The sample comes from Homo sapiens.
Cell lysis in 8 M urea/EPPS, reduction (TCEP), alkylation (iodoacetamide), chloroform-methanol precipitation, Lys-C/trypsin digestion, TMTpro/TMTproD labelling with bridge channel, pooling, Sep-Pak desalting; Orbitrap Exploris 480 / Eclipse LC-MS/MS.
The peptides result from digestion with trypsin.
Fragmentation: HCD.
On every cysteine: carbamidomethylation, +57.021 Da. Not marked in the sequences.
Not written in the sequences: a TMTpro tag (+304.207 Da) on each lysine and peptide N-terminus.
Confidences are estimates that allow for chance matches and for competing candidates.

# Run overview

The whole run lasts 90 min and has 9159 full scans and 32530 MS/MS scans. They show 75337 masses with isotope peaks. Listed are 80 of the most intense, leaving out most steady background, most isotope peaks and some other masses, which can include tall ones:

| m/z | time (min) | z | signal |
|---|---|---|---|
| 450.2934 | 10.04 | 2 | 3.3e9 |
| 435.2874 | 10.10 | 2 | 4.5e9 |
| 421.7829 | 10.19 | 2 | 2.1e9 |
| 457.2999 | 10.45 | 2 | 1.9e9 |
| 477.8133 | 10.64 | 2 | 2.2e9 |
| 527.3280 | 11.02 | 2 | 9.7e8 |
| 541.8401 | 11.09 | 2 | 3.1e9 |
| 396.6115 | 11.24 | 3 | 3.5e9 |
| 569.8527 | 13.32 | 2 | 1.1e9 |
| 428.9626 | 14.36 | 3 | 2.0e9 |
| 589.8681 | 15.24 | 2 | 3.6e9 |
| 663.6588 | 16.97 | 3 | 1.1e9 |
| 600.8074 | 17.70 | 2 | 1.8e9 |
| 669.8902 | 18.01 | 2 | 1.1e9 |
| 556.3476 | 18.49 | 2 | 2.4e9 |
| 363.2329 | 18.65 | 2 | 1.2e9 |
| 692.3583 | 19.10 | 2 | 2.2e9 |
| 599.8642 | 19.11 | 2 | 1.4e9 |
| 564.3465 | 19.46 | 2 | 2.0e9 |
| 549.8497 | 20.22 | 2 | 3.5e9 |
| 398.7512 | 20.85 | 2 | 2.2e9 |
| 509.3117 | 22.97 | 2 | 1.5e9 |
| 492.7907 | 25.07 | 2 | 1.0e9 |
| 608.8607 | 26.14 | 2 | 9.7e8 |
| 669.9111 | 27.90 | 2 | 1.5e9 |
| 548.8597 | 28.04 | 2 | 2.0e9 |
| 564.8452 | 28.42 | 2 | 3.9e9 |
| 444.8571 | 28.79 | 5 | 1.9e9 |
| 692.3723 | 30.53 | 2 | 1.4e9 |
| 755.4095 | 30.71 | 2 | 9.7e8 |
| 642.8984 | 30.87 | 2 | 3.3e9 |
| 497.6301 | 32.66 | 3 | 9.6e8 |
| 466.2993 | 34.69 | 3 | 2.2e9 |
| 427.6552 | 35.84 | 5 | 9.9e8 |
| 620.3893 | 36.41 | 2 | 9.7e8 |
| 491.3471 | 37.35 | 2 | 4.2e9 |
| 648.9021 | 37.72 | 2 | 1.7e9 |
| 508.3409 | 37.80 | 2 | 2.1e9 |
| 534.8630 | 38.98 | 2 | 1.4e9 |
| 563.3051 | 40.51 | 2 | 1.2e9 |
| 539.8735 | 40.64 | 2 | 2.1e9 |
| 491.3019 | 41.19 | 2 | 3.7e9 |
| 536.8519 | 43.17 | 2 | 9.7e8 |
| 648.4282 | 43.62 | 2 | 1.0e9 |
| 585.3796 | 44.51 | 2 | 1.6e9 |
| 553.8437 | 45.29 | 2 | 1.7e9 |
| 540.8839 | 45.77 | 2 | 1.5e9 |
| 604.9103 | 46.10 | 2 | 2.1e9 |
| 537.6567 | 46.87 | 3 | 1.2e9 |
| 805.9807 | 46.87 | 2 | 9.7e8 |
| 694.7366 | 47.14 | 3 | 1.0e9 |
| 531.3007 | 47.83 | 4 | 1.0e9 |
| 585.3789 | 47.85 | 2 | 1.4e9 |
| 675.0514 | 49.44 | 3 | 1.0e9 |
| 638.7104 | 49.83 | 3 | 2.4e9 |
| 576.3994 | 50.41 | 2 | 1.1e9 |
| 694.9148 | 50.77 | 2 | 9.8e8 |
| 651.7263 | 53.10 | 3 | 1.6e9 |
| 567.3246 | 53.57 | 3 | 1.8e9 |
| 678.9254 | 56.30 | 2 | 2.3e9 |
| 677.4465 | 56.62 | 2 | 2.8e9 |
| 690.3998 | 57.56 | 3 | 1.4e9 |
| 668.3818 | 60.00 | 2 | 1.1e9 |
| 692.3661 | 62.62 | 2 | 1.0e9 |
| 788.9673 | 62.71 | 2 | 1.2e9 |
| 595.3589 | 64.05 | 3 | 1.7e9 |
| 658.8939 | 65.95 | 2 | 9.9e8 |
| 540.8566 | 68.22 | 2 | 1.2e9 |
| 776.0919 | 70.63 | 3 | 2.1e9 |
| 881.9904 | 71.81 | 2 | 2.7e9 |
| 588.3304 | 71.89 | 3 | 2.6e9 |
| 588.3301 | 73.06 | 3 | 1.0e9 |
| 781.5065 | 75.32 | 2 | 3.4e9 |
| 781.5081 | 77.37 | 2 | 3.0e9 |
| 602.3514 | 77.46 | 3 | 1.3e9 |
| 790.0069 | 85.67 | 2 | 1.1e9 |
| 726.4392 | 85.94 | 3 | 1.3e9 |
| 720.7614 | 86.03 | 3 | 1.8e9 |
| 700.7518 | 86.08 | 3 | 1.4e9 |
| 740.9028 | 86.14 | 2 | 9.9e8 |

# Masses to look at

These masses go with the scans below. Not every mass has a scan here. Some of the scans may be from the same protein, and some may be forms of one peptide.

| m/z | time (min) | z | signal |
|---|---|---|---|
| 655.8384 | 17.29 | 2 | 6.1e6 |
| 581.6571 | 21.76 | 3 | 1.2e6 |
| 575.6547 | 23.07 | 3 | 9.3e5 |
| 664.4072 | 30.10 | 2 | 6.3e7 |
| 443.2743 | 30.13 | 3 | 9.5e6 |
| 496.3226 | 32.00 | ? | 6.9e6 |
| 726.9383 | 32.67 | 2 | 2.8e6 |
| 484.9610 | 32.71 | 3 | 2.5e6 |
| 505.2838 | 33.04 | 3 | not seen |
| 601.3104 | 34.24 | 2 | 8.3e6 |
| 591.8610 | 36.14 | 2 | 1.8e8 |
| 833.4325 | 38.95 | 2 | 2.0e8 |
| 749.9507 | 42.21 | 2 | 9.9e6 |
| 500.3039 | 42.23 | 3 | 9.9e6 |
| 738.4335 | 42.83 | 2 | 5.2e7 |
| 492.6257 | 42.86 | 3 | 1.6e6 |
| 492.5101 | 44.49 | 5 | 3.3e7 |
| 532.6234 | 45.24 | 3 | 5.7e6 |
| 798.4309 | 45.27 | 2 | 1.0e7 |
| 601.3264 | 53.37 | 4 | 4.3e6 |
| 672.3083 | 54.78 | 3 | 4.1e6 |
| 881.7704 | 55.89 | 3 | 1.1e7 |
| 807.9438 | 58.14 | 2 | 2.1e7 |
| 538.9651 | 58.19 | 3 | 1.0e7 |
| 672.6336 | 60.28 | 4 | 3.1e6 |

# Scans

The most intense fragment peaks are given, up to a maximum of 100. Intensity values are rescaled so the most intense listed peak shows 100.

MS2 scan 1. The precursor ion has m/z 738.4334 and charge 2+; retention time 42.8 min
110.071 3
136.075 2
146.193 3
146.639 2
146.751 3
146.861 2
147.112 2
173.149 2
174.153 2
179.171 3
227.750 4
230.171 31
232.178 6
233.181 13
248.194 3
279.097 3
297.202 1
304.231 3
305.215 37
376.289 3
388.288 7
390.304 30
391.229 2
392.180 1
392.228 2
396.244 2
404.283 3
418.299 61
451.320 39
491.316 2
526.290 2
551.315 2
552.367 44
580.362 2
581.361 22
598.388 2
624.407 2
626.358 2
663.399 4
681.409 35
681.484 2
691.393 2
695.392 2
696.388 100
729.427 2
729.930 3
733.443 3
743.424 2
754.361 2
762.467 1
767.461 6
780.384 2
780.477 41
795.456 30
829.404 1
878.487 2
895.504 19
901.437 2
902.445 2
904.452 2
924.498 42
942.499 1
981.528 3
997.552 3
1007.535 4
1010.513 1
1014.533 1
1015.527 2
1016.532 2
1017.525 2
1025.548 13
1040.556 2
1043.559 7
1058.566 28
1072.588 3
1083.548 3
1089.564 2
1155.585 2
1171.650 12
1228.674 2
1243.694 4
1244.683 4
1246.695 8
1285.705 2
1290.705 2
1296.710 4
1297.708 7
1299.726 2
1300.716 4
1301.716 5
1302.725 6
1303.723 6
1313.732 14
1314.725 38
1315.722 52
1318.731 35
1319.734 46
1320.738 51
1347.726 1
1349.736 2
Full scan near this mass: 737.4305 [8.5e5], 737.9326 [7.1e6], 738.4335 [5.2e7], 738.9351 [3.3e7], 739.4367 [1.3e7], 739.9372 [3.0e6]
Matches:
  LYDVETK	99%
Protein: SCY1-like protein 2 (SCYL2, Q6P3W7)
Peak annotations: 696.388 [b(3)] | 418.299 [b(1)] | 552.367 [y(2)] | 924.498 [b(5)] | 780.477 [y(4)] | 451.320 [y(1)] | 305.215 [whole tag] | 681.409 [y(3)] | 390.304 [a(1)] | 795.456 [b(4)] | 1058.566 [y(6)] | 581.361 [b(2)] | 895.504 [y(5)] | 1025.548 [b(6)] | 767.461 [a(4)] | 663.399 [y(3)-H2O] | 1007.535 [b(6)-H2O] | 729.930 [parent-H2O²⁺ 13C] | 279.097 [internal YD] | 997.552 [a(6)] | 1040.556 [y(6)-H2O] | 729.427 [parent-H2O²⁺] | 136.075 [imm(Y)] | 762.467 [y(4)-H2O]

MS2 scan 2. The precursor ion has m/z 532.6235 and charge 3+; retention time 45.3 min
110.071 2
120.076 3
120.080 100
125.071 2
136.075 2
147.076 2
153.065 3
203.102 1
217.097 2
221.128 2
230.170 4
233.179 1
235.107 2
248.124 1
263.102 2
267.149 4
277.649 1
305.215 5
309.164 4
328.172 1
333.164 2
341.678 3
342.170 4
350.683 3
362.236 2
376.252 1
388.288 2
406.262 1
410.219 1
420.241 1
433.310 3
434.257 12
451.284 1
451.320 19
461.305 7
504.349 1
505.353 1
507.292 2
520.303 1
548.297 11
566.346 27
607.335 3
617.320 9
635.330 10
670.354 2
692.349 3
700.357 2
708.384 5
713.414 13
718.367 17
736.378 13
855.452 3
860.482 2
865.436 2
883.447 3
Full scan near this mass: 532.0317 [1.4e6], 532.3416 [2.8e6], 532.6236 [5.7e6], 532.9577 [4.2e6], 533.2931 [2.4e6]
Matches:
  ENSTFFDK	99%
Protein: Box C/D snoRNA protein 1 (ZNHIT6, Q9NWK9)
Peak annotations: 120.080 [imm(F)] | 566.346 [y(2)] | 451.320 [y(1)] | 718.367 [b(4)-H2O] | 713.414 [y(3)] | 736.378 [b(4)] | 434.257 [b(1)] | 548.297 [b(2)] | 635.330 [b(3)] | 617.320 [b(3)-H2O] | 305.215 [whole tag] | 708.384 [a(4)] | 607.335 [a(3)] | 883.447 [b(5)] | 433.310 [y(1)-H2O] | 855.452 [a(5)] | 860.482 [y(4)] | 235.107 [internal FD-CO] | 865.436 [b(5)-H2O] | 263.102 [internal FD] | 406.262 [a(1)] | 520.303 [a(2)]

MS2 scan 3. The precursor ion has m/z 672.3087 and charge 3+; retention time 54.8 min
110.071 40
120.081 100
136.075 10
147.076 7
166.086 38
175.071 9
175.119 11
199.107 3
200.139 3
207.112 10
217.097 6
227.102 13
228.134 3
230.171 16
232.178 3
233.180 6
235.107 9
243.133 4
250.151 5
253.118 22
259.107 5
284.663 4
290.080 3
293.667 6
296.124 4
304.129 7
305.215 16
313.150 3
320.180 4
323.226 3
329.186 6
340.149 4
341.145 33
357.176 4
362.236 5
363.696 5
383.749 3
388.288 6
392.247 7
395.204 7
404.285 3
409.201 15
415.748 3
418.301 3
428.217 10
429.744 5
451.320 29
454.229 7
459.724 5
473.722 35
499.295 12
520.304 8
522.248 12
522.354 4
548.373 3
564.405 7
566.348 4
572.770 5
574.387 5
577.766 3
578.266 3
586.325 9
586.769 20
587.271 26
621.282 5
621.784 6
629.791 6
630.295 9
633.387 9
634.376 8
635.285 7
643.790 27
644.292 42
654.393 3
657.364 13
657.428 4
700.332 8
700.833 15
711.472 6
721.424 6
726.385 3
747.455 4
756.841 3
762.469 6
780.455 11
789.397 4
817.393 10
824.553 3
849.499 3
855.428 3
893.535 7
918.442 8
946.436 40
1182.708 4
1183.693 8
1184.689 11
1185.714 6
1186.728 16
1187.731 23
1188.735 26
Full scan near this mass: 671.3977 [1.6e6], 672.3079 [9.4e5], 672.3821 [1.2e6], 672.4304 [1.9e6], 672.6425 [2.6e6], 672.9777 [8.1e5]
Matches:
  GHSACEPENLEFSSF	99%
Protein: RNA-binding protein NOB1 (NOB1, Q9ULX3)
Peak annotations: 120.081 [imm(F)] | 644.292 [b(9)²⁺ 13C] | 110.071 [imm(H)] | 946.436 [b(6)] | 166.086 [y(1)] | 473.722 [b(6)²⁺] | 341.145 [internal PEN] | 643.790 [b(9)²⁺] | 587.271 [b(8)²⁺ 13C] | 253.118 [y(2)] | 586.769 [b(8)²⁺] | 305.215 [whole tag] | 409.201 [b(5)²⁺] | 657.364 [b(4)] | 227.102 [internal EP] | 522.248 [b(7)²⁺] | 499.295 [b(2)] | 817.393 [b(5)] | 235.107 [y(2)-H2O] | 586.325 [b(3)] | 175.071 [internal SS] | 918.442 [a(6)] | 700.332 [b(10)²⁺] | 147.076 [internal SS-CO] | 454.229 [internal PENL] | 329.186 [b(4)²⁺] | 293.667 [b(3)²⁺] | 362.236 [b(1)] | 250.151 [b(2)²⁺] | 320.180 [b(4)-H2O²⁺] | 789.397 [a(5)] | 340.149 [y(3)] | 284.663 [b(3)-H2O²⁺] | 243.133 [internal LE] | 357.176 [internal ENL] | 200.139 [internal NL-CO] | 199.107 [internal EP-CO] | 578.266 [b(8)-H2O²⁺ 13C] | 577.766 [b(8)-H2O²⁺] | 228.134 [internal NL] | 290.080 [internal CE]

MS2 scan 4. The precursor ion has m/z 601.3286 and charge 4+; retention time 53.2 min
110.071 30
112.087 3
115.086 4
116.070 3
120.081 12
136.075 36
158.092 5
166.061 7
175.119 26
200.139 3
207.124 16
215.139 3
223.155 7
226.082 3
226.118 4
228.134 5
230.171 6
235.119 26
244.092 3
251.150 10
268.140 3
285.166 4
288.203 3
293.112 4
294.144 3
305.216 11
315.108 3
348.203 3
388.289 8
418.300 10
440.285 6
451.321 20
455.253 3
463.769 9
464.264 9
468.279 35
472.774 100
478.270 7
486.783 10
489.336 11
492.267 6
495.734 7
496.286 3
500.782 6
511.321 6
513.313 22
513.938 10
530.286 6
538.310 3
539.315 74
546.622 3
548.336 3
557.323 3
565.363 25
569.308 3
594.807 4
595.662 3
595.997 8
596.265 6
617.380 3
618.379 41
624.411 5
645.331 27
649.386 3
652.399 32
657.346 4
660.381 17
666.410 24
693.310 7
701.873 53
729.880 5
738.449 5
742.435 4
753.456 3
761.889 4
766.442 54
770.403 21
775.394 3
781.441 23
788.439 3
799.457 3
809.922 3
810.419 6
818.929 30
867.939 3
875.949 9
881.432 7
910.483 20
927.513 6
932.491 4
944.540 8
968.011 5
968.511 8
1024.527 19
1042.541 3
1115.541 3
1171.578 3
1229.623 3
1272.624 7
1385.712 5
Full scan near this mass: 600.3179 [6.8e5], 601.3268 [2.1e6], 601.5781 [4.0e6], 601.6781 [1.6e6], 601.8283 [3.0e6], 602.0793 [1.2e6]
Matches:
  YAINPHLTEDQRFPQLR	99%
Protein: RNA-binding protein NOB1 (NOB1, Q9ULX3)
Peak annotations: 472.774 [y(7)²⁺] | 539.315 [b(2)] | 766.442 [b(4)] | 701.873 [y(11)²⁺] | 136.075 [imm(Y)] | 468.279 [b(1)] | 652.399 [b(3)] | 818.929 [y(13)²⁺] | 110.071 [imm(H)] | 645.331 [y(10)²⁺] | 175.119 [y(1)] | 235.119 [internal PH] | 513.313 [y(4)] | 770.403 [y(12)²⁺] | 660.381 [y(5)] | 207.124 [internal PH-CO] | 120.081 [imm(F)] | 305.216 [whole tag] | 251.150 [internal HL] | 513.938 [y(12)³⁺] | 464.264 [y(7)-NH3²⁺] | 875.949 [y(14)²⁺] | 968.511 [y(16)²⁺ 13C] | 944.540 [y(7)] | 1272.624 [y(10)-NH3] | 223.155 [internal HL-CO] | 492.267 [b(6)-NH3²⁺] | 530.286 [y(8)²⁺] | 927.513 [y(7)-NH3] | 810.419 [y(13)-NH3²⁺] | 440.285 [a(1)] | 500.782 [b(6)²⁺] | 511.321 [a(2)] | 1385.712 [y(11)-NH3] | 738.449 [a(4)] | 228.134 [internal IN] | 158.092 [y(1)-NH3] | 729.880 [b(10)²⁺] | 968.011 [y(16)²⁺] | 226.118 [internal PQ] | 932.491 [y(15)²⁺] | 285.166 [internal QR] | 761.889 [y(12)-NH3²⁺] | 594.807 [y(9)²⁺] | 215.139 [internal LT] | 496.286 [y(4)-NH3] | 112.087 [imm(R-NH3)] | 1171.578 [y(9)-NH3] | 348.203 [internal PHL] | 1042.541 [y(8)-NH3] | 809.922 [y(13)-H2O²⁺] | 799.457 [y(6)-NH3] | 200.139 [internal IN-CO] | 244.092 [internal DQ] | 557.323 [b(7)²⁺] | 288.203 [y(2)]

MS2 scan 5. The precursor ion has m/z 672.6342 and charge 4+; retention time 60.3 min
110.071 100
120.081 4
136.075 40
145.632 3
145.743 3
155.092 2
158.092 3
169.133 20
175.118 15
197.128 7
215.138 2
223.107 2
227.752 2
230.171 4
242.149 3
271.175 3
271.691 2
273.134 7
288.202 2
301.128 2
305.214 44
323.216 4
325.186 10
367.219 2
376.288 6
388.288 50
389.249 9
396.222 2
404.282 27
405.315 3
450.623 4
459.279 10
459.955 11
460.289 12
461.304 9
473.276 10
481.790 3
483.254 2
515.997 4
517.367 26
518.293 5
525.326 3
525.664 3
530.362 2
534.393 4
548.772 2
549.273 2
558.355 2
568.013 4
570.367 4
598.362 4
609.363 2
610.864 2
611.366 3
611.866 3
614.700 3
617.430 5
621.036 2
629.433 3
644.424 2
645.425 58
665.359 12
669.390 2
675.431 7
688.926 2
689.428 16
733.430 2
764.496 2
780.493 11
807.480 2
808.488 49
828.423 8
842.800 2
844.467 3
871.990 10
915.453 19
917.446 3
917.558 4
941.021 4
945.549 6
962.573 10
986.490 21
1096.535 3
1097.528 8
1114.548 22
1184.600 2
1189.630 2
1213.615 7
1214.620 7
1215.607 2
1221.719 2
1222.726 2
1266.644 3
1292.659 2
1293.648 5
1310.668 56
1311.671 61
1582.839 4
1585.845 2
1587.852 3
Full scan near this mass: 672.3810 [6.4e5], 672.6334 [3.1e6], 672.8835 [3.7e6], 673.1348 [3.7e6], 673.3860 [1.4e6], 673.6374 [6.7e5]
Matches:
  VLQYHKPVQASYFETLR	99%
Protein: Diphosphoinositol polyphosphate phosphohydrolase 1 (NUDT3, O95989)
Peak annotations: 110.071 [imm(H)] | 1311.671 [y(11) 13C] | 645.425 [b(3)] | 1310.668 [y(11)] | 808.488 [b(4)] | 305.214 [whole tag] | 136.075 [imm(Y)] | 404.282 [b(1)] | 517.367 [b(2)] | 1114.548 [y(9)] | 986.490 [y(8)] | 169.133 [internal PV-CO] | 915.453 [y(7)] | 689.428 [b(6)²⁺] | 175.118 [y(1)] | 665.359 [y(5)] | 460.289 [b(6)³⁺ 13C] | 780.493 [a(4)] | 459.955 [b(6)³⁺] | 473.276 [b(5)²⁺] | 871.990 [y(12)²⁺] | 325.186 [internal PVQ] | 389.249 [y(3)] | 1097.528 [y(9)-NH3] | 828.423 [y(6)] | 1214.620 [y(10) 13C] | 1213.615 [y(10)] | 273.134 [internal YH-CO] | 197.128 [internal PV] | 945.549 [b(5)] | 376.288 [a(1)] | 617.430 [a(3)] | 518.293 [y(4)] | 1293.648 [y(11)-NH3] | 570.367 [internal HK] | 120.081 [imm(F)] | 568.013 [b(9)³⁺] | 525.664 [b(8)³⁺ 13C] | 1096.535 [y(9)-H2O] | 242.149 [internal LQ] | 525.326 [b(8)³⁺] | 271.175 [y(2)-NH3] | 629.433 [internal KPV] | 158.092 [y(1)-NH3] | 1292.659 [y(11)-H2O] | 549.273 [y(9)-H2O²⁺ 13C] | 396.222 [internal PVQA] | 288.202 [y(2)] | 301.128 [internal YH] | 483.254 [internal PVQAS] | 548.772 [y(9)-H2O²⁺] | 530.362 [internal KP] | 733.430 [internal YHK] | 215.138 [internal TL]

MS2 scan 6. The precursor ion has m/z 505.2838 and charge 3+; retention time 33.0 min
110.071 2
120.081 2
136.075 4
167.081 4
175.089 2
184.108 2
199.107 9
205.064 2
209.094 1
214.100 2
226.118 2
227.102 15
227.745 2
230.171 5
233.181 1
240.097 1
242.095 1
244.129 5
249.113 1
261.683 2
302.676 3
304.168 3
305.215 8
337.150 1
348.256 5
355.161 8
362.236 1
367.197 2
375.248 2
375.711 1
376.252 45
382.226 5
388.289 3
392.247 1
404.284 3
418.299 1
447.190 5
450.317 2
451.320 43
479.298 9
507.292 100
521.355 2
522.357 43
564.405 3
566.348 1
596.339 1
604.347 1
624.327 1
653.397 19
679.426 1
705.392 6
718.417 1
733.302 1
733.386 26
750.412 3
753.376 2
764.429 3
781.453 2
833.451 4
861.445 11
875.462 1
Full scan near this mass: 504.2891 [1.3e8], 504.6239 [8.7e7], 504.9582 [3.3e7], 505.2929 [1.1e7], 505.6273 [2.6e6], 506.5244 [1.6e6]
Matches:
  AMPEQMAK	99%
Protein: Ubinuclein-1 (UBN1, Q9NPG3)
Peak annotations: 507.292 [b(2)] | 376.252 [b(1)] | 522.357 [y(2)] | 451.320 [y(1)] | 733.386 [b(4)] | 653.397 [y(3)] | 227.102 [internal PE] | 861.445 [b(5)] | 479.298 [a(2)] | 199.107 [internal PE-CO] | 355.161 [internal PEQ] | 305.215 [whole tag] | 705.392 [a(4)] | 348.256 [a(1)] | 833.451 [a(5)] | 764.429 [y(4)-NH3] | 304.168 [y(5)³⁺] | 781.453 [y(4)] | 261.683 [y(2)²⁺] | 337.150 [internal PEQ-H2O] | 209.094 [internal PE-H2O] | 604.347 [b(3)]

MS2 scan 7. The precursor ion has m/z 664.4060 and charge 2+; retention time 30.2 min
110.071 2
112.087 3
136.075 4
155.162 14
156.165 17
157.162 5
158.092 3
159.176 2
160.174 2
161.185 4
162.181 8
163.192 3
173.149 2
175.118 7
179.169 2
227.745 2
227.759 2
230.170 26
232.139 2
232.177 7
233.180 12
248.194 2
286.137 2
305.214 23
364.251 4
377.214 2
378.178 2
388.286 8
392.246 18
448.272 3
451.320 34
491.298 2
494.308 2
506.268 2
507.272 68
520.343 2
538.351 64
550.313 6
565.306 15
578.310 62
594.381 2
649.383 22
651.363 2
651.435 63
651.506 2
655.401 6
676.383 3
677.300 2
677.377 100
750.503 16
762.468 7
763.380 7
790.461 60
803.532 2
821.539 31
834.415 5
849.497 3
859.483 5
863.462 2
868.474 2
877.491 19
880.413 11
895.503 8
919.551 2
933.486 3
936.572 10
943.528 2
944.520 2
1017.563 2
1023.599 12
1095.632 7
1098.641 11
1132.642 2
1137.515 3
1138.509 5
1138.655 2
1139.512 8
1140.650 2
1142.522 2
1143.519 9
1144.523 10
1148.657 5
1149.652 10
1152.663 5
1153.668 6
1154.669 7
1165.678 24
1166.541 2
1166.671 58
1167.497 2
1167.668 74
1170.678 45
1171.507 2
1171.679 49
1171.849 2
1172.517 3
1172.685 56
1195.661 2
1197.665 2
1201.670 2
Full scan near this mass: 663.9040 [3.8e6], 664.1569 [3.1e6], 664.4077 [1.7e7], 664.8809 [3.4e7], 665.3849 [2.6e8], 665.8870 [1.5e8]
Matches:
  SDAVLSK	99%
Protein: Cell cycle checkpoint protein RAD17 (RAD17, O75943)
Peak annotations: 677.377 [b(4)] | 507.272 [b(2)] | 538.351 [y(2)] | 651.435 [y(3)] | 578.310 [b(3)] | 790.461 [b(5)] | 451.320 [y(1)] | 821.539 [y(5)] | 305.214 [whole tag] | 649.383 [a(4)] | 877.491 [b(6)] | 392.246 [b(1)] | 750.503 [y(4)] | 936.572 [y(6)] | 762.468 [a(5)] | 550.313 [a(3)] | 655.401 [parent-H2O²⁺] | 859.483 [b(6)-H2O] | 364.251 [a(1)] | 849.497 [a(6)] | 520.343 [y(2)-H2O] | 803.532 [y(5)-H2O] | 286.137 [internal DAV]

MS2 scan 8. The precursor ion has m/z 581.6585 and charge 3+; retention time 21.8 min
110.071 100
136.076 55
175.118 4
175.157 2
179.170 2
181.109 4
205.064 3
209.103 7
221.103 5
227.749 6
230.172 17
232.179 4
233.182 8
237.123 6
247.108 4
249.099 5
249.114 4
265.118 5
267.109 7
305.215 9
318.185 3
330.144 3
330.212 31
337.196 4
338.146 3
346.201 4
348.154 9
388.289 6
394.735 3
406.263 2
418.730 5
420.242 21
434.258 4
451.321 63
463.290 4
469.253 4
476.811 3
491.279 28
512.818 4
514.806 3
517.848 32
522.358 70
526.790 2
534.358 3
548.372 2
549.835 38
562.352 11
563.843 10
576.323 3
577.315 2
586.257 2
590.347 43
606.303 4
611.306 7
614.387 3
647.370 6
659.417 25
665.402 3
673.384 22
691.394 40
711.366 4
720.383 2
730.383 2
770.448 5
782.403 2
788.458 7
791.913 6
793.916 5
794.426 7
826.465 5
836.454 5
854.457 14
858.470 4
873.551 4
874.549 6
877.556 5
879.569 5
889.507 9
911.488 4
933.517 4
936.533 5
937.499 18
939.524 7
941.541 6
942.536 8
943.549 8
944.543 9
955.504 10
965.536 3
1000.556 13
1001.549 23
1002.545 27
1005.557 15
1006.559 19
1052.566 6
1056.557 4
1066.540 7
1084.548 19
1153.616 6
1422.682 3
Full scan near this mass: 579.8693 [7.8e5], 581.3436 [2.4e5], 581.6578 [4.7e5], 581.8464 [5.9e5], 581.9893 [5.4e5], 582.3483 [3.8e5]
Matches:
  DAVTYTEHAK	99%
Protein: Histone H4 (H4C1, P62805)
Peak annotations: 110.071 [imm(H)] | 522.358 [y(2)] | 451.321 [y(1)] | 136.076 [imm(Y)] | 590.347 [b(3)] | 691.394 [b(4)] | 330.212 [y(3)²⁺] | 491.279 [b(2)] | 659.417 [y(3)] | 673.384 [b(4)-H2O] | 420.242 [b(1)] | 1084.548 [b(7)] | 937.499 [b(6)-H2O] | 854.457 [b(5)] | 562.352 [a(3)] | 955.504 [b(6)] | 889.507 [y(5)] | 305.215 [whole tag] | 788.458 [y(4)] | 209.103 [internal HA] | 267.109 [internal EH] | 611.306 [b(8)²⁺] | 1066.540 [b(7)-H2O] | 1153.616 [y(7)] | 237.123 [internal TY-CO] | 1052.566 [y(6)] | 826.465 [a(5)] | 836.454 [b(5)-H2O] | 265.118 [internal TY] | 770.448 [y(4)-H2O] | 249.099 [internal EH-H2O] | 247.108 [internal TY-H2O] | 181.109 [internal HA-CO] | 1056.557 [a(7)] | 394.735 [y(4)²⁺] | 338.146 [internal EHA] | 577.315 [y(7)²⁺] | 526.790 [y(6)²⁺]

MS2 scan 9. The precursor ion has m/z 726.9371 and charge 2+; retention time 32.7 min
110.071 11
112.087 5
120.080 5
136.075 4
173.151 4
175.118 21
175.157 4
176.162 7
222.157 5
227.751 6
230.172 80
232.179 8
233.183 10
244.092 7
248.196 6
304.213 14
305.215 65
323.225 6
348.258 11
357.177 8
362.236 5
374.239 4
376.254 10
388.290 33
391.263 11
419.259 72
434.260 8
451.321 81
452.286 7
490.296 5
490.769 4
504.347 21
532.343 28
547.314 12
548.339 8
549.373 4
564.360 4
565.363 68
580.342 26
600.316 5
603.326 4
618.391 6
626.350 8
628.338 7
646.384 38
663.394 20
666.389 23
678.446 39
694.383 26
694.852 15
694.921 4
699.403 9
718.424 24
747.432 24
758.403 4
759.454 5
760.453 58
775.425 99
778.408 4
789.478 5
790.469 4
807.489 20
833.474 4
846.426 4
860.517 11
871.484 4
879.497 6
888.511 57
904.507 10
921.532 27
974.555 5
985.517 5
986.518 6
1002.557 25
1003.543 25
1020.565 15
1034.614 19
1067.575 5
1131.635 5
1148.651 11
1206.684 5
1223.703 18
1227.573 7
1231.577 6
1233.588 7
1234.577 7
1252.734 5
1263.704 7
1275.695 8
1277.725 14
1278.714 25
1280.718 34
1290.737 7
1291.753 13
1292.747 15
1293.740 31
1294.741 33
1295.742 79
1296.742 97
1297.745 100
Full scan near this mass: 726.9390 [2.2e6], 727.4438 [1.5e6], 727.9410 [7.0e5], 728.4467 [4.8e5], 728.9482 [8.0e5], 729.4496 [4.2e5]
Matches:
  NLNEINK	99%
Protein: Sestrin-3 (SESN3, P58005)
Peak annotations: 775.425 [b(4)] | 451.321 [y(1)] | 419.259 [b(1)] | 565.363 [y(2)] | 305.215 [whole tag] | 888.511 [b(5)] | 678.446 [y(3)] | 646.384 [b(3)] | 532.343 [b(2)] | 921.532 [y(5)] | 1002.557 [b(6)] | 718.424 [parent-NH3²⁺] | 747.432 [a(4)] | 504.347 [a(2)] | 807.489 [y(4)] | 1034.614 [y(6)] | 391.263 [a(1)] | 860.517 [a(5)] | 904.507 [y(5)-NH3] | 357.177 [internal LNE] | 548.339 [y(2)-NH3] | 618.391 [a(3)] | 789.478 [y(4)-H2O] | 974.555 [a(6)] | 871.484 [b(5)-NH3] | 758.403 [b(4)-NH3] | 790.469 [y(4)-NH3]

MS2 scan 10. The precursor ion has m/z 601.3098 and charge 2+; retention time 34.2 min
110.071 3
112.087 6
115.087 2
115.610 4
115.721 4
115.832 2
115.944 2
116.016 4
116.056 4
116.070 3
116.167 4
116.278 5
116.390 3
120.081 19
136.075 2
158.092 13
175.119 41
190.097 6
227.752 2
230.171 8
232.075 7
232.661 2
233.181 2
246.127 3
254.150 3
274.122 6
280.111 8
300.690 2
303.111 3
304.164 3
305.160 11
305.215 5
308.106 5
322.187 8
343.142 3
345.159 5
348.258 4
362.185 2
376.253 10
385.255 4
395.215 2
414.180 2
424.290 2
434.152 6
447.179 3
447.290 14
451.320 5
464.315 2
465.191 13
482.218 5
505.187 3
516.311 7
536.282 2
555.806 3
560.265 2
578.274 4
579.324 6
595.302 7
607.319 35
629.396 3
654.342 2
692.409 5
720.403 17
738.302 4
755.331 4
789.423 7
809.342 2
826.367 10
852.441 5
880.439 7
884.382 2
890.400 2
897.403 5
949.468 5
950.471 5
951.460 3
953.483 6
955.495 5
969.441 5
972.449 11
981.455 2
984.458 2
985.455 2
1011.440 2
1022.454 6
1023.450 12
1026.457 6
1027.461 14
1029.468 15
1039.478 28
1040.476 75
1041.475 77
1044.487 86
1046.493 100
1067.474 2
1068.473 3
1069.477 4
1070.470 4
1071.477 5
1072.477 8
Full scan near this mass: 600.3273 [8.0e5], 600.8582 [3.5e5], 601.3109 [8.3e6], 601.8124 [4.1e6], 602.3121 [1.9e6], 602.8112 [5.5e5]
Matches:
  AACLCFR	99%
Protein: Diphosphoinositol polyphosphate phosphohydrolase 1 (NUDT3, O95989) (or a close relative)
Peak annotations: 175.119 [y(1)] | 607.319 [b(3)] | 120.081 [imm(F)] | 720.403 [b(4)] | 447.290 [b(2)] | 465.191 [y(3)-NH3] | 158.092 [y(1)-NH3] | 305.160 [y(2)-NH3] | 376.253 [b(1)] | 826.367 [y(6)] | 322.187 [y(2)] | 880.439 [b(5)] | 595.302 [y(4)] | 112.087 [imm(R-NH3)] | 434.152 [internal CLC] | 579.324 [a(3)] | 852.441 [a(5)] | 482.218 [y(3)] | 692.409 [a(4)] | 345.159 [internal ACL] | 305.215 [whole tag] | 755.331 [y(5)] | 738.302 [y(5)-NH3] | 348.258 [a(1)] | 578.274 [y(4)-NH3] | 505.187 [internal ACLC] | 809.342 [y(6)-NH3]

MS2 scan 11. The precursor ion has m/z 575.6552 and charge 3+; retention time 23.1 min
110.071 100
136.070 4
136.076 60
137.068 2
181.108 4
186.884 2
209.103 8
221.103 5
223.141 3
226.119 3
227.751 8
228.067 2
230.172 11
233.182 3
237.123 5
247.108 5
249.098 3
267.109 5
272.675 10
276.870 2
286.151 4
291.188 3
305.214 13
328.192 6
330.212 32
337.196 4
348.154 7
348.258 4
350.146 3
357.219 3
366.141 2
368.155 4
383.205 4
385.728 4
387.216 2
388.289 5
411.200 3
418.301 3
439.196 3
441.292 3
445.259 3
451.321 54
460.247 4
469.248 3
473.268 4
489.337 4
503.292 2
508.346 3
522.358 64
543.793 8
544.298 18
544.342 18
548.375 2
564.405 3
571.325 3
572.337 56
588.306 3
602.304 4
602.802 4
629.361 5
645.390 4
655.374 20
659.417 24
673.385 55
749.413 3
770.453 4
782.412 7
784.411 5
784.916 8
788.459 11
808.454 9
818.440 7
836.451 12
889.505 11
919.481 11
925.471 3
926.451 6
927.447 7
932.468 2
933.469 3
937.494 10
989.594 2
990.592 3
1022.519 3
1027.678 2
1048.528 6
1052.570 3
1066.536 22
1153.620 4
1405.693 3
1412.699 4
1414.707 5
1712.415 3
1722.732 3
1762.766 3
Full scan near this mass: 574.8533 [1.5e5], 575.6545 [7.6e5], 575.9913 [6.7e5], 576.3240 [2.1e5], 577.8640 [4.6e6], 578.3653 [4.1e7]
Against scan 8, this peptide measures about 18.01 Da lighter. Shared peaks include that scan's y(1), y(2), y(3), y(3)²⁺, y(4), y(5), y(6) and y(7). Moved by the same mass: scan 8's b(2) to 473.268, b(3) to 572.337, b(4) to 673.385, b(5) to 836.451, b(6) to 937.494.
Matches:
  D[Dehydrated]AVTYTEHAK	90%
Protein: Histone H4 (H4C1, P62805)
Peak annotations: 110.071 [imm(H)] | 522.358 [y(2)] | 136.076 [imm(Y)] | 572.337 [b(3)] | 673.385 [b(4)] | 451.321 [y(1)] | 330.212 [y(3)²⁺] | 659.417 [y(3)] | 1066.536 [b(7)] | 655.374 [b(4)-H2O] | 544.342 [a(3)] | 305.214 [whole tag] | 836.451 [b(5)] | 788.459 [y(4)] | 919.481 [b(6)-H2O] | 889.505 [y(5)] | 937.494 [b(6)] | 808.454 [a(5)] | 209.103 [internal HA] | 818.440 [b(5)-H2O] | 1048.528 [b(7)-H2O] | 267.109 [internal EH] | 1153.620 [y(7)] | 602.802 [b(8)²⁺ 13C] | 602.304 [b(8)²⁺] | 385.728 [y(4)-H2O²⁺] | 368.155 [internal TEH] | 181.108 [internal HA-CO] | 770.453 [y(4)-H2O] | 473.268 [b(2)] | 645.390 [a(4)] | 249.098 [internal EH-H2O] | 439.196 [internal TEHA] | 350.146 [internal TEH-H2O] | 1052.570 [y(6)] | 445.259 [y(5)²⁺]

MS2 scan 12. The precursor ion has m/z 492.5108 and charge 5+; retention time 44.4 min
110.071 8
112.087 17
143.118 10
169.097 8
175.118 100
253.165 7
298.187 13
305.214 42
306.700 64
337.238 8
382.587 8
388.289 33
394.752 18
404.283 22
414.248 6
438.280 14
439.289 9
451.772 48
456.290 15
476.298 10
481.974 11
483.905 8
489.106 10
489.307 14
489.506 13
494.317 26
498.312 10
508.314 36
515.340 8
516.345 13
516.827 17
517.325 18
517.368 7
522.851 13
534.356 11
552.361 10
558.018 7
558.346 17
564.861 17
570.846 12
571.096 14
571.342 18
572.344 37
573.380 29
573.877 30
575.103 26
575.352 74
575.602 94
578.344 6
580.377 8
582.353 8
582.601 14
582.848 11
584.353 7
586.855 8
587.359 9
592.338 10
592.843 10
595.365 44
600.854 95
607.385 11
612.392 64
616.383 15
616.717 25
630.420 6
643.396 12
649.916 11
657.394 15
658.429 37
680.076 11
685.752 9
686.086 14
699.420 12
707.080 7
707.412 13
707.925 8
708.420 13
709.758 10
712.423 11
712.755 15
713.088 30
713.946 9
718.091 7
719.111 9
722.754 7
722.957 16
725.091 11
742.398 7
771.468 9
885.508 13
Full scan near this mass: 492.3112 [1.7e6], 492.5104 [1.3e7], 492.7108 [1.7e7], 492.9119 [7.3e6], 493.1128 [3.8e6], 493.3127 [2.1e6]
Matches:
  VLRDNIQGITKPAIRR	99%
Protein: Histone H4 (H4C1, P62805)
Peak annotations: 175.118 [y(1)] | 600.854 [b(8)²⁺] | 612.392 [y(5)] | 306.700 [y(5)²⁺] | 451.772 [b(5)²⁺] | 595.365 [y(5)-NH3] | 305.214 [whole tag] | 572.344 [b(7)²⁺] | 658.429 [y(9)²⁺] | 508.314 [b(6)²⁺] | 573.877 [y(7)²⁺ 13C] | 573.380 [y(7)²⁺] | 616.717 [b(11)³⁺ 13C] | 404.283 [b(1)] | 394.752 [b(4)²⁺] | 112.087 [imm(R-NH3)] | 564.861 [y(7)-NH3²⁺] | 657.394 [b(9)²⁺] | 616.383 [b(11)³⁺] | 489.307 [parent-NH3⁵⁺ 13C] | 438.280 [internal PAIR] | 686.086 [y(15)³⁺ 13C] | 516.345 [internal TK-H2O] | 489.506 [parent-NH3⁵⁺ 13C2] | 885.508 [b(5)-NH3] | 298.187 [y(5)-NH3²⁺] | 522.851 [y(6)²⁺] | 649.916 [y(9)-NH3²⁺] | 534.356 [internal TK] | 481.974 [y(10)³⁺] | 498.312 [y(4)-NH3] | 489.106 [parent-NH3⁵⁺] | 592.843 [b(8)-NH3²⁺ 13C] | 592.338 [b(8)-NH3²⁺] | 439.289 [y(9)³⁺] | 771.468 [b(4)-NH3] | 713.946 [y(10)-NH3²⁺] | 685.752 [y(15)³⁺] | 515.340 [y(4)] | 382.587 [y(7)³⁺] | 707.925 [b(10)²⁺] | 337.238 [b(3)²⁺] | 169.097 [internal PA] | 517.368 [b(2)]

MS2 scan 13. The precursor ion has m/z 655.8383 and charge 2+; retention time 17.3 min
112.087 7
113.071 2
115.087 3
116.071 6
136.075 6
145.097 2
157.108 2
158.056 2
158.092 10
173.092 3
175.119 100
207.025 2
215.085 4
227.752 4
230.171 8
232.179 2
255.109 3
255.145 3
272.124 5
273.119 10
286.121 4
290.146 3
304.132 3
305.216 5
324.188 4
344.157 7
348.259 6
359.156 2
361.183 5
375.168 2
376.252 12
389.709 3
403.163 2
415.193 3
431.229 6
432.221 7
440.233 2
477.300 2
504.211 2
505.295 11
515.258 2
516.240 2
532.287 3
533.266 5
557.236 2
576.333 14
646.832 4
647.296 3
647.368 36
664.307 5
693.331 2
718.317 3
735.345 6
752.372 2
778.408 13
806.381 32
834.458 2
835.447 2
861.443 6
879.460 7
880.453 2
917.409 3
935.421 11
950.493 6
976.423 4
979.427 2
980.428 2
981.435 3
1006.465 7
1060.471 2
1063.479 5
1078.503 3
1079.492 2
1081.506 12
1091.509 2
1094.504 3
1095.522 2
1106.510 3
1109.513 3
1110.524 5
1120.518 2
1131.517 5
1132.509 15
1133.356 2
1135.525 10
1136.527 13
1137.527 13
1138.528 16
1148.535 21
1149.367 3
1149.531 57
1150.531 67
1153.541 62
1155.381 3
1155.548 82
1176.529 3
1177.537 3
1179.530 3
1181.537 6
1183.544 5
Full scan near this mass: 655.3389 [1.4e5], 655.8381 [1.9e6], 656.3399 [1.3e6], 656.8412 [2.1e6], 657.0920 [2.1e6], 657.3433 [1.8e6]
Matches:
  AEAAMTAADR	99%
Protein: Ubiquitin carboxyl-terminal hydrolase 30 (USP30, Q70CQ3)
Peak annotations: 175.119 [y(1)] | 647.368 [b(4)] | 806.381 [y(8)] | 576.333 [b(3)] | 778.408 [b(5)] | 376.252 [b(1)] | 935.421 [y(9)] | 505.295 [b(2)] | 273.119 [y(2)-NH3] | 158.092 [y(1)-NH3] | 432.221 [y(4)] | 344.157 [y(3)-NH3] | 112.087 [imm(R-NH3)] | 879.460 [b(6)] | 861.443 [b(6)-H2O] | 735.345 [y(7)] | 348.259 [a(1)] | 950.493 [b(7)] | 664.307 [y(6)] | 361.183 [y(3)] | 305.216 [whole tag] | 533.266 [y(5)] | 272.124 [internal EAA] | 646.832 [parent-H2O²⁺] | 286.121 [internal AMT-H2O] | 290.146 [y(2)] | 415.193 [y(4)-NH3] | 718.317 [y(7)-NH3] | 304.132 [internal AMT] | 917.409 [y(9)-H2O] | 516.240 [y(5)-NH3] | 375.168 [internal AAMT] | 515.258 [y(5)-H2O] | 359.156 [internal TAAD] | 157.108 [y(1)-H2O] | 477.300 [a(2)] | 403.163 [internal EAAM]

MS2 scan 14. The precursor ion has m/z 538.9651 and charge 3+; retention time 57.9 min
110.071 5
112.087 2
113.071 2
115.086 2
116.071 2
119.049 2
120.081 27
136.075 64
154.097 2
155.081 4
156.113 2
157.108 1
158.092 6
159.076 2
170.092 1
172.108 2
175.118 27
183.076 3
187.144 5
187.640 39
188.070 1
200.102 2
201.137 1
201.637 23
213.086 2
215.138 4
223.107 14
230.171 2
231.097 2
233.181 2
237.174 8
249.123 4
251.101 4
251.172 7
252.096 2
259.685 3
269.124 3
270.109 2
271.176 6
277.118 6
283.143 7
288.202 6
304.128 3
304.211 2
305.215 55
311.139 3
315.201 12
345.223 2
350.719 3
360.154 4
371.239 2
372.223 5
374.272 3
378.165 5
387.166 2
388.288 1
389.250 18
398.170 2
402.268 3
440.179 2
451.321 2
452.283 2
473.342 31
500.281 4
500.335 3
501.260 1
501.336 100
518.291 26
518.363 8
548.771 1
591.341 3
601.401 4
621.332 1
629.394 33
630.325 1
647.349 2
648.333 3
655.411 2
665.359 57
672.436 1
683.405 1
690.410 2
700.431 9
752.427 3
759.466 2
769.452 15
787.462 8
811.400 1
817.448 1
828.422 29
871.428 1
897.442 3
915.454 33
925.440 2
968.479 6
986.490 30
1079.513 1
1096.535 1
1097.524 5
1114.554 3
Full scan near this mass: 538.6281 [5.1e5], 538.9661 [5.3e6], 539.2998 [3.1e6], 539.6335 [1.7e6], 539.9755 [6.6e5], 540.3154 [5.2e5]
Compared with scan 5, the neutral mass is about 1072.63 Da lighter. Recurring here: that scan's y(2), y(3), y(4), y(5), y(6), y(7), y(8) and y(9).
Matches:
  PVQASYFETLR	99%
Protein: Diphosphoinositol polyphosphate phosphohydrolase 1 (NUDT3, O95989)
Peak annotations: 501.336 [b(2)] | 136.075 [imm(Y)] | 665.359 [y(5)] | 305.215 [whole tag] | 915.454 [y(7)] | 629.394 [b(3)] | 473.342 [a(2)] | 986.490 [y(8)] | 828.422 [y(6)] | 175.118 [y(1)] | 120.081 [imm(F)] | 518.291 [y(4)] | 389.250 [y(3)] | 769.452 [b(5)-H2O] | 223.107 [internal SY-CO] | 700.431 [b(4)] | 787.462 [b(5)] | 283.143 [internal YF-CO] | 158.092 [y(1)-NH3] | 968.479 [y(8)-H2O] | 277.118 [internal FE] | 271.176 [y(2)-NH3] | 288.202 [y(2)] | 187.144 [internal TL-CO] | 372.223 [y(3)-NH3] | 1097.524 [y(9)-NH3] | 378.165 [internal FET] | 215.138 [internal TL] | 500.281 [y(4)-H2O] | 251.101 [internal SY] | 601.401 [a(3)] | 360.154 [internal FET-H2O] | 249.123 [internal FE-CO] | 402.268 [b(1)] | 311.139 [internal YF] | 897.442 [y(7)-H2O] | 648.333 [y(5)-NH3] | 1114.554 [y(9)] | 374.272 [a(1)] | 112.087 [imm(R-NH3)] | 200.102 [internal QA] | 371.239 [y(3)-H2O] | 159.076 [internal AS] | 213.086 [internal ET-H2O] | 172.108 [internal QA-CO] | 647.349 [y(5)-H2O] | 398.170 [internal SYF] | 231.097 [internal ET] | 440.179 [internal YFE] | 759.466 [a(5)] | 683.405 [b(4)-NH3] | 501.260 [y(4)-NH3] | 157.108 [y(1)-H2O] | 811.400 [y(6)-NH3] | 672.436 [a(4)] | 548.771 [y(9)-H2O²⁺] | 1096.535 [y(9)-H2O]

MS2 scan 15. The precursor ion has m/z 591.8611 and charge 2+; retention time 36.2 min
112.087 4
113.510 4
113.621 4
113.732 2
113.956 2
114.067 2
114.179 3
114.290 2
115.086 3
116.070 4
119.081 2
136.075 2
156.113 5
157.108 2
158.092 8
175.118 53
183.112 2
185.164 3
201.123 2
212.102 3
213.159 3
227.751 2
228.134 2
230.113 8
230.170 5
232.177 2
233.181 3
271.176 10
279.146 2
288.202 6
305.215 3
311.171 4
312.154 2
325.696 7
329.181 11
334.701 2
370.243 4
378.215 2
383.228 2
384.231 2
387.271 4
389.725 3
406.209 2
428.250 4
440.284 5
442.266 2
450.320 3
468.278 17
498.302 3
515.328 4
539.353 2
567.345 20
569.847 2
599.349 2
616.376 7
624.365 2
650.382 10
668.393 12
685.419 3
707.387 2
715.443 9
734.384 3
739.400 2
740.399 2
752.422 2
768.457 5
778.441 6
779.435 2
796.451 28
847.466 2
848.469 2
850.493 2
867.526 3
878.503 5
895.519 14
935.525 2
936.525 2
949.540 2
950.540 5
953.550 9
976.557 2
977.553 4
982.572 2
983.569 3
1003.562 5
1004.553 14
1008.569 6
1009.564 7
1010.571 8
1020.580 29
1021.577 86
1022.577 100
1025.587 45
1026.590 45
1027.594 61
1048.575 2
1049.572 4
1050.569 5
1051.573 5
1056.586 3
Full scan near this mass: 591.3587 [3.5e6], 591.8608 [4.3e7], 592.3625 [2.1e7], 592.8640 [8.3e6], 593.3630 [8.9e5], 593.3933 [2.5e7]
Matches:
  VYTQVLR	75%
Peak annotations: 175.118 [y(1)] | 796.451 [b(4)] | 567.345 [b(2)] | 895.519 [b(5)] | 668.393 [b(3)] | 329.181 [internal TQV] | 271.176 [y(2)-NH3] | 650.382 [b(3)-H2O] | 158.092 [y(1)-NH3] | 616.376 [y(5)] | 288.202 [y(2)] | 778.441 [b(4)-H2O] | 768.457 [a(4)] | 112.087 [imm(R-NH3)] | 387.271 [y(3)] | 370.243 [y(3)-NH3] | 311.171 [internal TQV-H2O] | 515.328 [y(4)] | 498.302 [y(4)-NH3] | 305.215 [whole tag] | 867.526 [a(5)] | 136.075 [imm(Y)] | 599.349 [y(5)-NH3] | 539.353 [a(2)] | 157.108 [y(1)-H2O] | 779.435 [y(6)] | 442.266 [internal TQVL]

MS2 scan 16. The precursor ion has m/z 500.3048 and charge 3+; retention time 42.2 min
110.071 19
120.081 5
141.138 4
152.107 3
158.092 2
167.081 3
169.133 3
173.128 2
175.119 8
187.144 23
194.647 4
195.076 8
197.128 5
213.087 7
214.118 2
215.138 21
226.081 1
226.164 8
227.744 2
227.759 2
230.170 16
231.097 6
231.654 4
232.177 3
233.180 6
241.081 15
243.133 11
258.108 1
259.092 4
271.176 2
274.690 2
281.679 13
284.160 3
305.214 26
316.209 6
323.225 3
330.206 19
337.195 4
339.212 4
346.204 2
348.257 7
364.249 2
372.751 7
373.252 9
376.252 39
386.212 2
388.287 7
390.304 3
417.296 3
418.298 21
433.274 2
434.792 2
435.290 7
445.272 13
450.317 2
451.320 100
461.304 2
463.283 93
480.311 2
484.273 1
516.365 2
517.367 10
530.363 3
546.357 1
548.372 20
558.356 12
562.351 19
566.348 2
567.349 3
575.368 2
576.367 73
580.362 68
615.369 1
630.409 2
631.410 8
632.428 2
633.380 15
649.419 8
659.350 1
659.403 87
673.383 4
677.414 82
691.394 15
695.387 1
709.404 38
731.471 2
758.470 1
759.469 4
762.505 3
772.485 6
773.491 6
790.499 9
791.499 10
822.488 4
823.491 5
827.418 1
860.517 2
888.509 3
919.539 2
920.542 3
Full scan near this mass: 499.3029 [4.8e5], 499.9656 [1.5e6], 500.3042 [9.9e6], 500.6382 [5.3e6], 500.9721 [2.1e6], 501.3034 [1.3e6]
Matches:
  ASLTLEEK	99%
Protein: SCY1-like protein 2 (SCYL2, Q6P3W7)
Peak annotations: 451.320 [y(1)] | 463.283 [b(2)] | 659.403 [b(4)-H2O] | 677.414 [b(4)] | 576.367 [b(3)] | 580.362 [y(2)] | 376.252 [b(1)] | 709.404 [y(3)] | 305.214 [whole tag] | 187.144 [internal LT-CO] | 215.138 [internal LT] | 548.372 [a(3)] | 562.351 [y(2)-H2O] | 691.394 [y(3)-H2O] | 241.081 [internal EE-H2O] | 445.272 [b(2)-H2O] | 281.679 [y(2)-H2O²⁺] | 558.356 [b(3)-H2O] | 243.133 [internal LE] | 790.499 [b(5)] | 649.419 [a(4)] | 226.164 [y(1)²⁺] | 435.290 [a(2)] | 348.257 [a(1)] | 231.097 [internal EE-CO] | 772.485 [b(5)-H2O] | 197.128 [internal LT-H2O] | 259.092 [internal EE] | 822.488 [y(4)] | 762.505 [a(5)] | 919.539 [b(6)] | 346.204 [y(3)-H2O²⁺]

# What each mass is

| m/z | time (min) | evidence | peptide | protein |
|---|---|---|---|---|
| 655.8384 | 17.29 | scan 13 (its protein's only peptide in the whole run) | AEAAMTAADR | USP30 (rests on one peptide) |
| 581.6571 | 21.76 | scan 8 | DAVTYTEHAK | H4C1 |
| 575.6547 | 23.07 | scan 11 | D[Dehydrated]AVTYTEHAK | H4C1 |
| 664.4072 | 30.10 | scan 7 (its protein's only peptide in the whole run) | SDAVLSK | RAD17 (rests on one peptide) |
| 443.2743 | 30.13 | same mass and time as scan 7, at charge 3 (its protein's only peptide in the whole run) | SDAVLSK | RAD17 (rests on one peptide) |
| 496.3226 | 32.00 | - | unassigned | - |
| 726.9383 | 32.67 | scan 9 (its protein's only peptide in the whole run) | NLNEINK | SESN3 (rests on one peptide) |
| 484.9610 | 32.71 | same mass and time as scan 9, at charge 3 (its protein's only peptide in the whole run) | NLNEINK | SESN3 (rests on one peptide) |
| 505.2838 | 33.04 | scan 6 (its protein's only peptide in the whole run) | AMPEQMAK | UBN1 (rests on one peptide) |
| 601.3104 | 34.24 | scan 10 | AACLCFR | NUDT3 (or a close relative) |
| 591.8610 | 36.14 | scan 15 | VYTQVLR (uncertain) | - |
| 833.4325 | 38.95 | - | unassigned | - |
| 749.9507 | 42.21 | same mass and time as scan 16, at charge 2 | ASLTLEEK | SCYL2 |
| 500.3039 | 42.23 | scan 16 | ASLTLEEK | SCYL2 |
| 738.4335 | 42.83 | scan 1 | LYDVETK | SCYL2 |
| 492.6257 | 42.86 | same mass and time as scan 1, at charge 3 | LYDVETK | SCYL2 |
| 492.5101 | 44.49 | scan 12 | VLRDNIQGITKPAIRR | H4C1 |
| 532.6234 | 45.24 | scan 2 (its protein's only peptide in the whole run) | ENSTFFDK | ZNHIT6 (rests on one peptide) |
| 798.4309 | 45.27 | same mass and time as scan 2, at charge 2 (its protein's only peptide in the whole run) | ENSTFFDK | ZNHIT6 (rests on one peptide) |
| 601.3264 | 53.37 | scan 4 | YAINPHLTEDQRFPQLR | NOB1 |
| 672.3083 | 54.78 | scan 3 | GHSACEPENLEFSSF | NOB1 |
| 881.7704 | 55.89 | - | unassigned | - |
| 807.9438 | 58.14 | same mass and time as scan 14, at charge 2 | PVQASYFETLR | NUDT3 |
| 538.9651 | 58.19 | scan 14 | PVQASYFETLR | NUDT3 |
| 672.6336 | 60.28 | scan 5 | VLQYHKPVQASYFETLR | NUDT3 |

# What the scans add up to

- Scans 1 and 16: 2 peptides of SCY1-like protein 2 (SCYL2, Q6P3W7). These scans cover residues 149-155 and 676-683 of its 929 residues.
- Scans 3 and 4: 2 peptides of RNA-binding protein NOB1 (NOB1, Q9ULX3). These scans cover residues 143-157 and 334-350 of its 412 residues.
- Scans 5, 10 and 14: 3 peptides of Diphosphoinositol polyphosphate phosphohydrolase 1 (NUDT3, O95989). These scans cover residues 21-27 and 128-144 of its 172 residues. 1 of the peptides could also come from a close relative.
- Scans 8, 11 and 12: 2 peptides of Histone H4 (H4C1, P62805). These scans cover residues 22-37 and 69-78 of its 103 residues.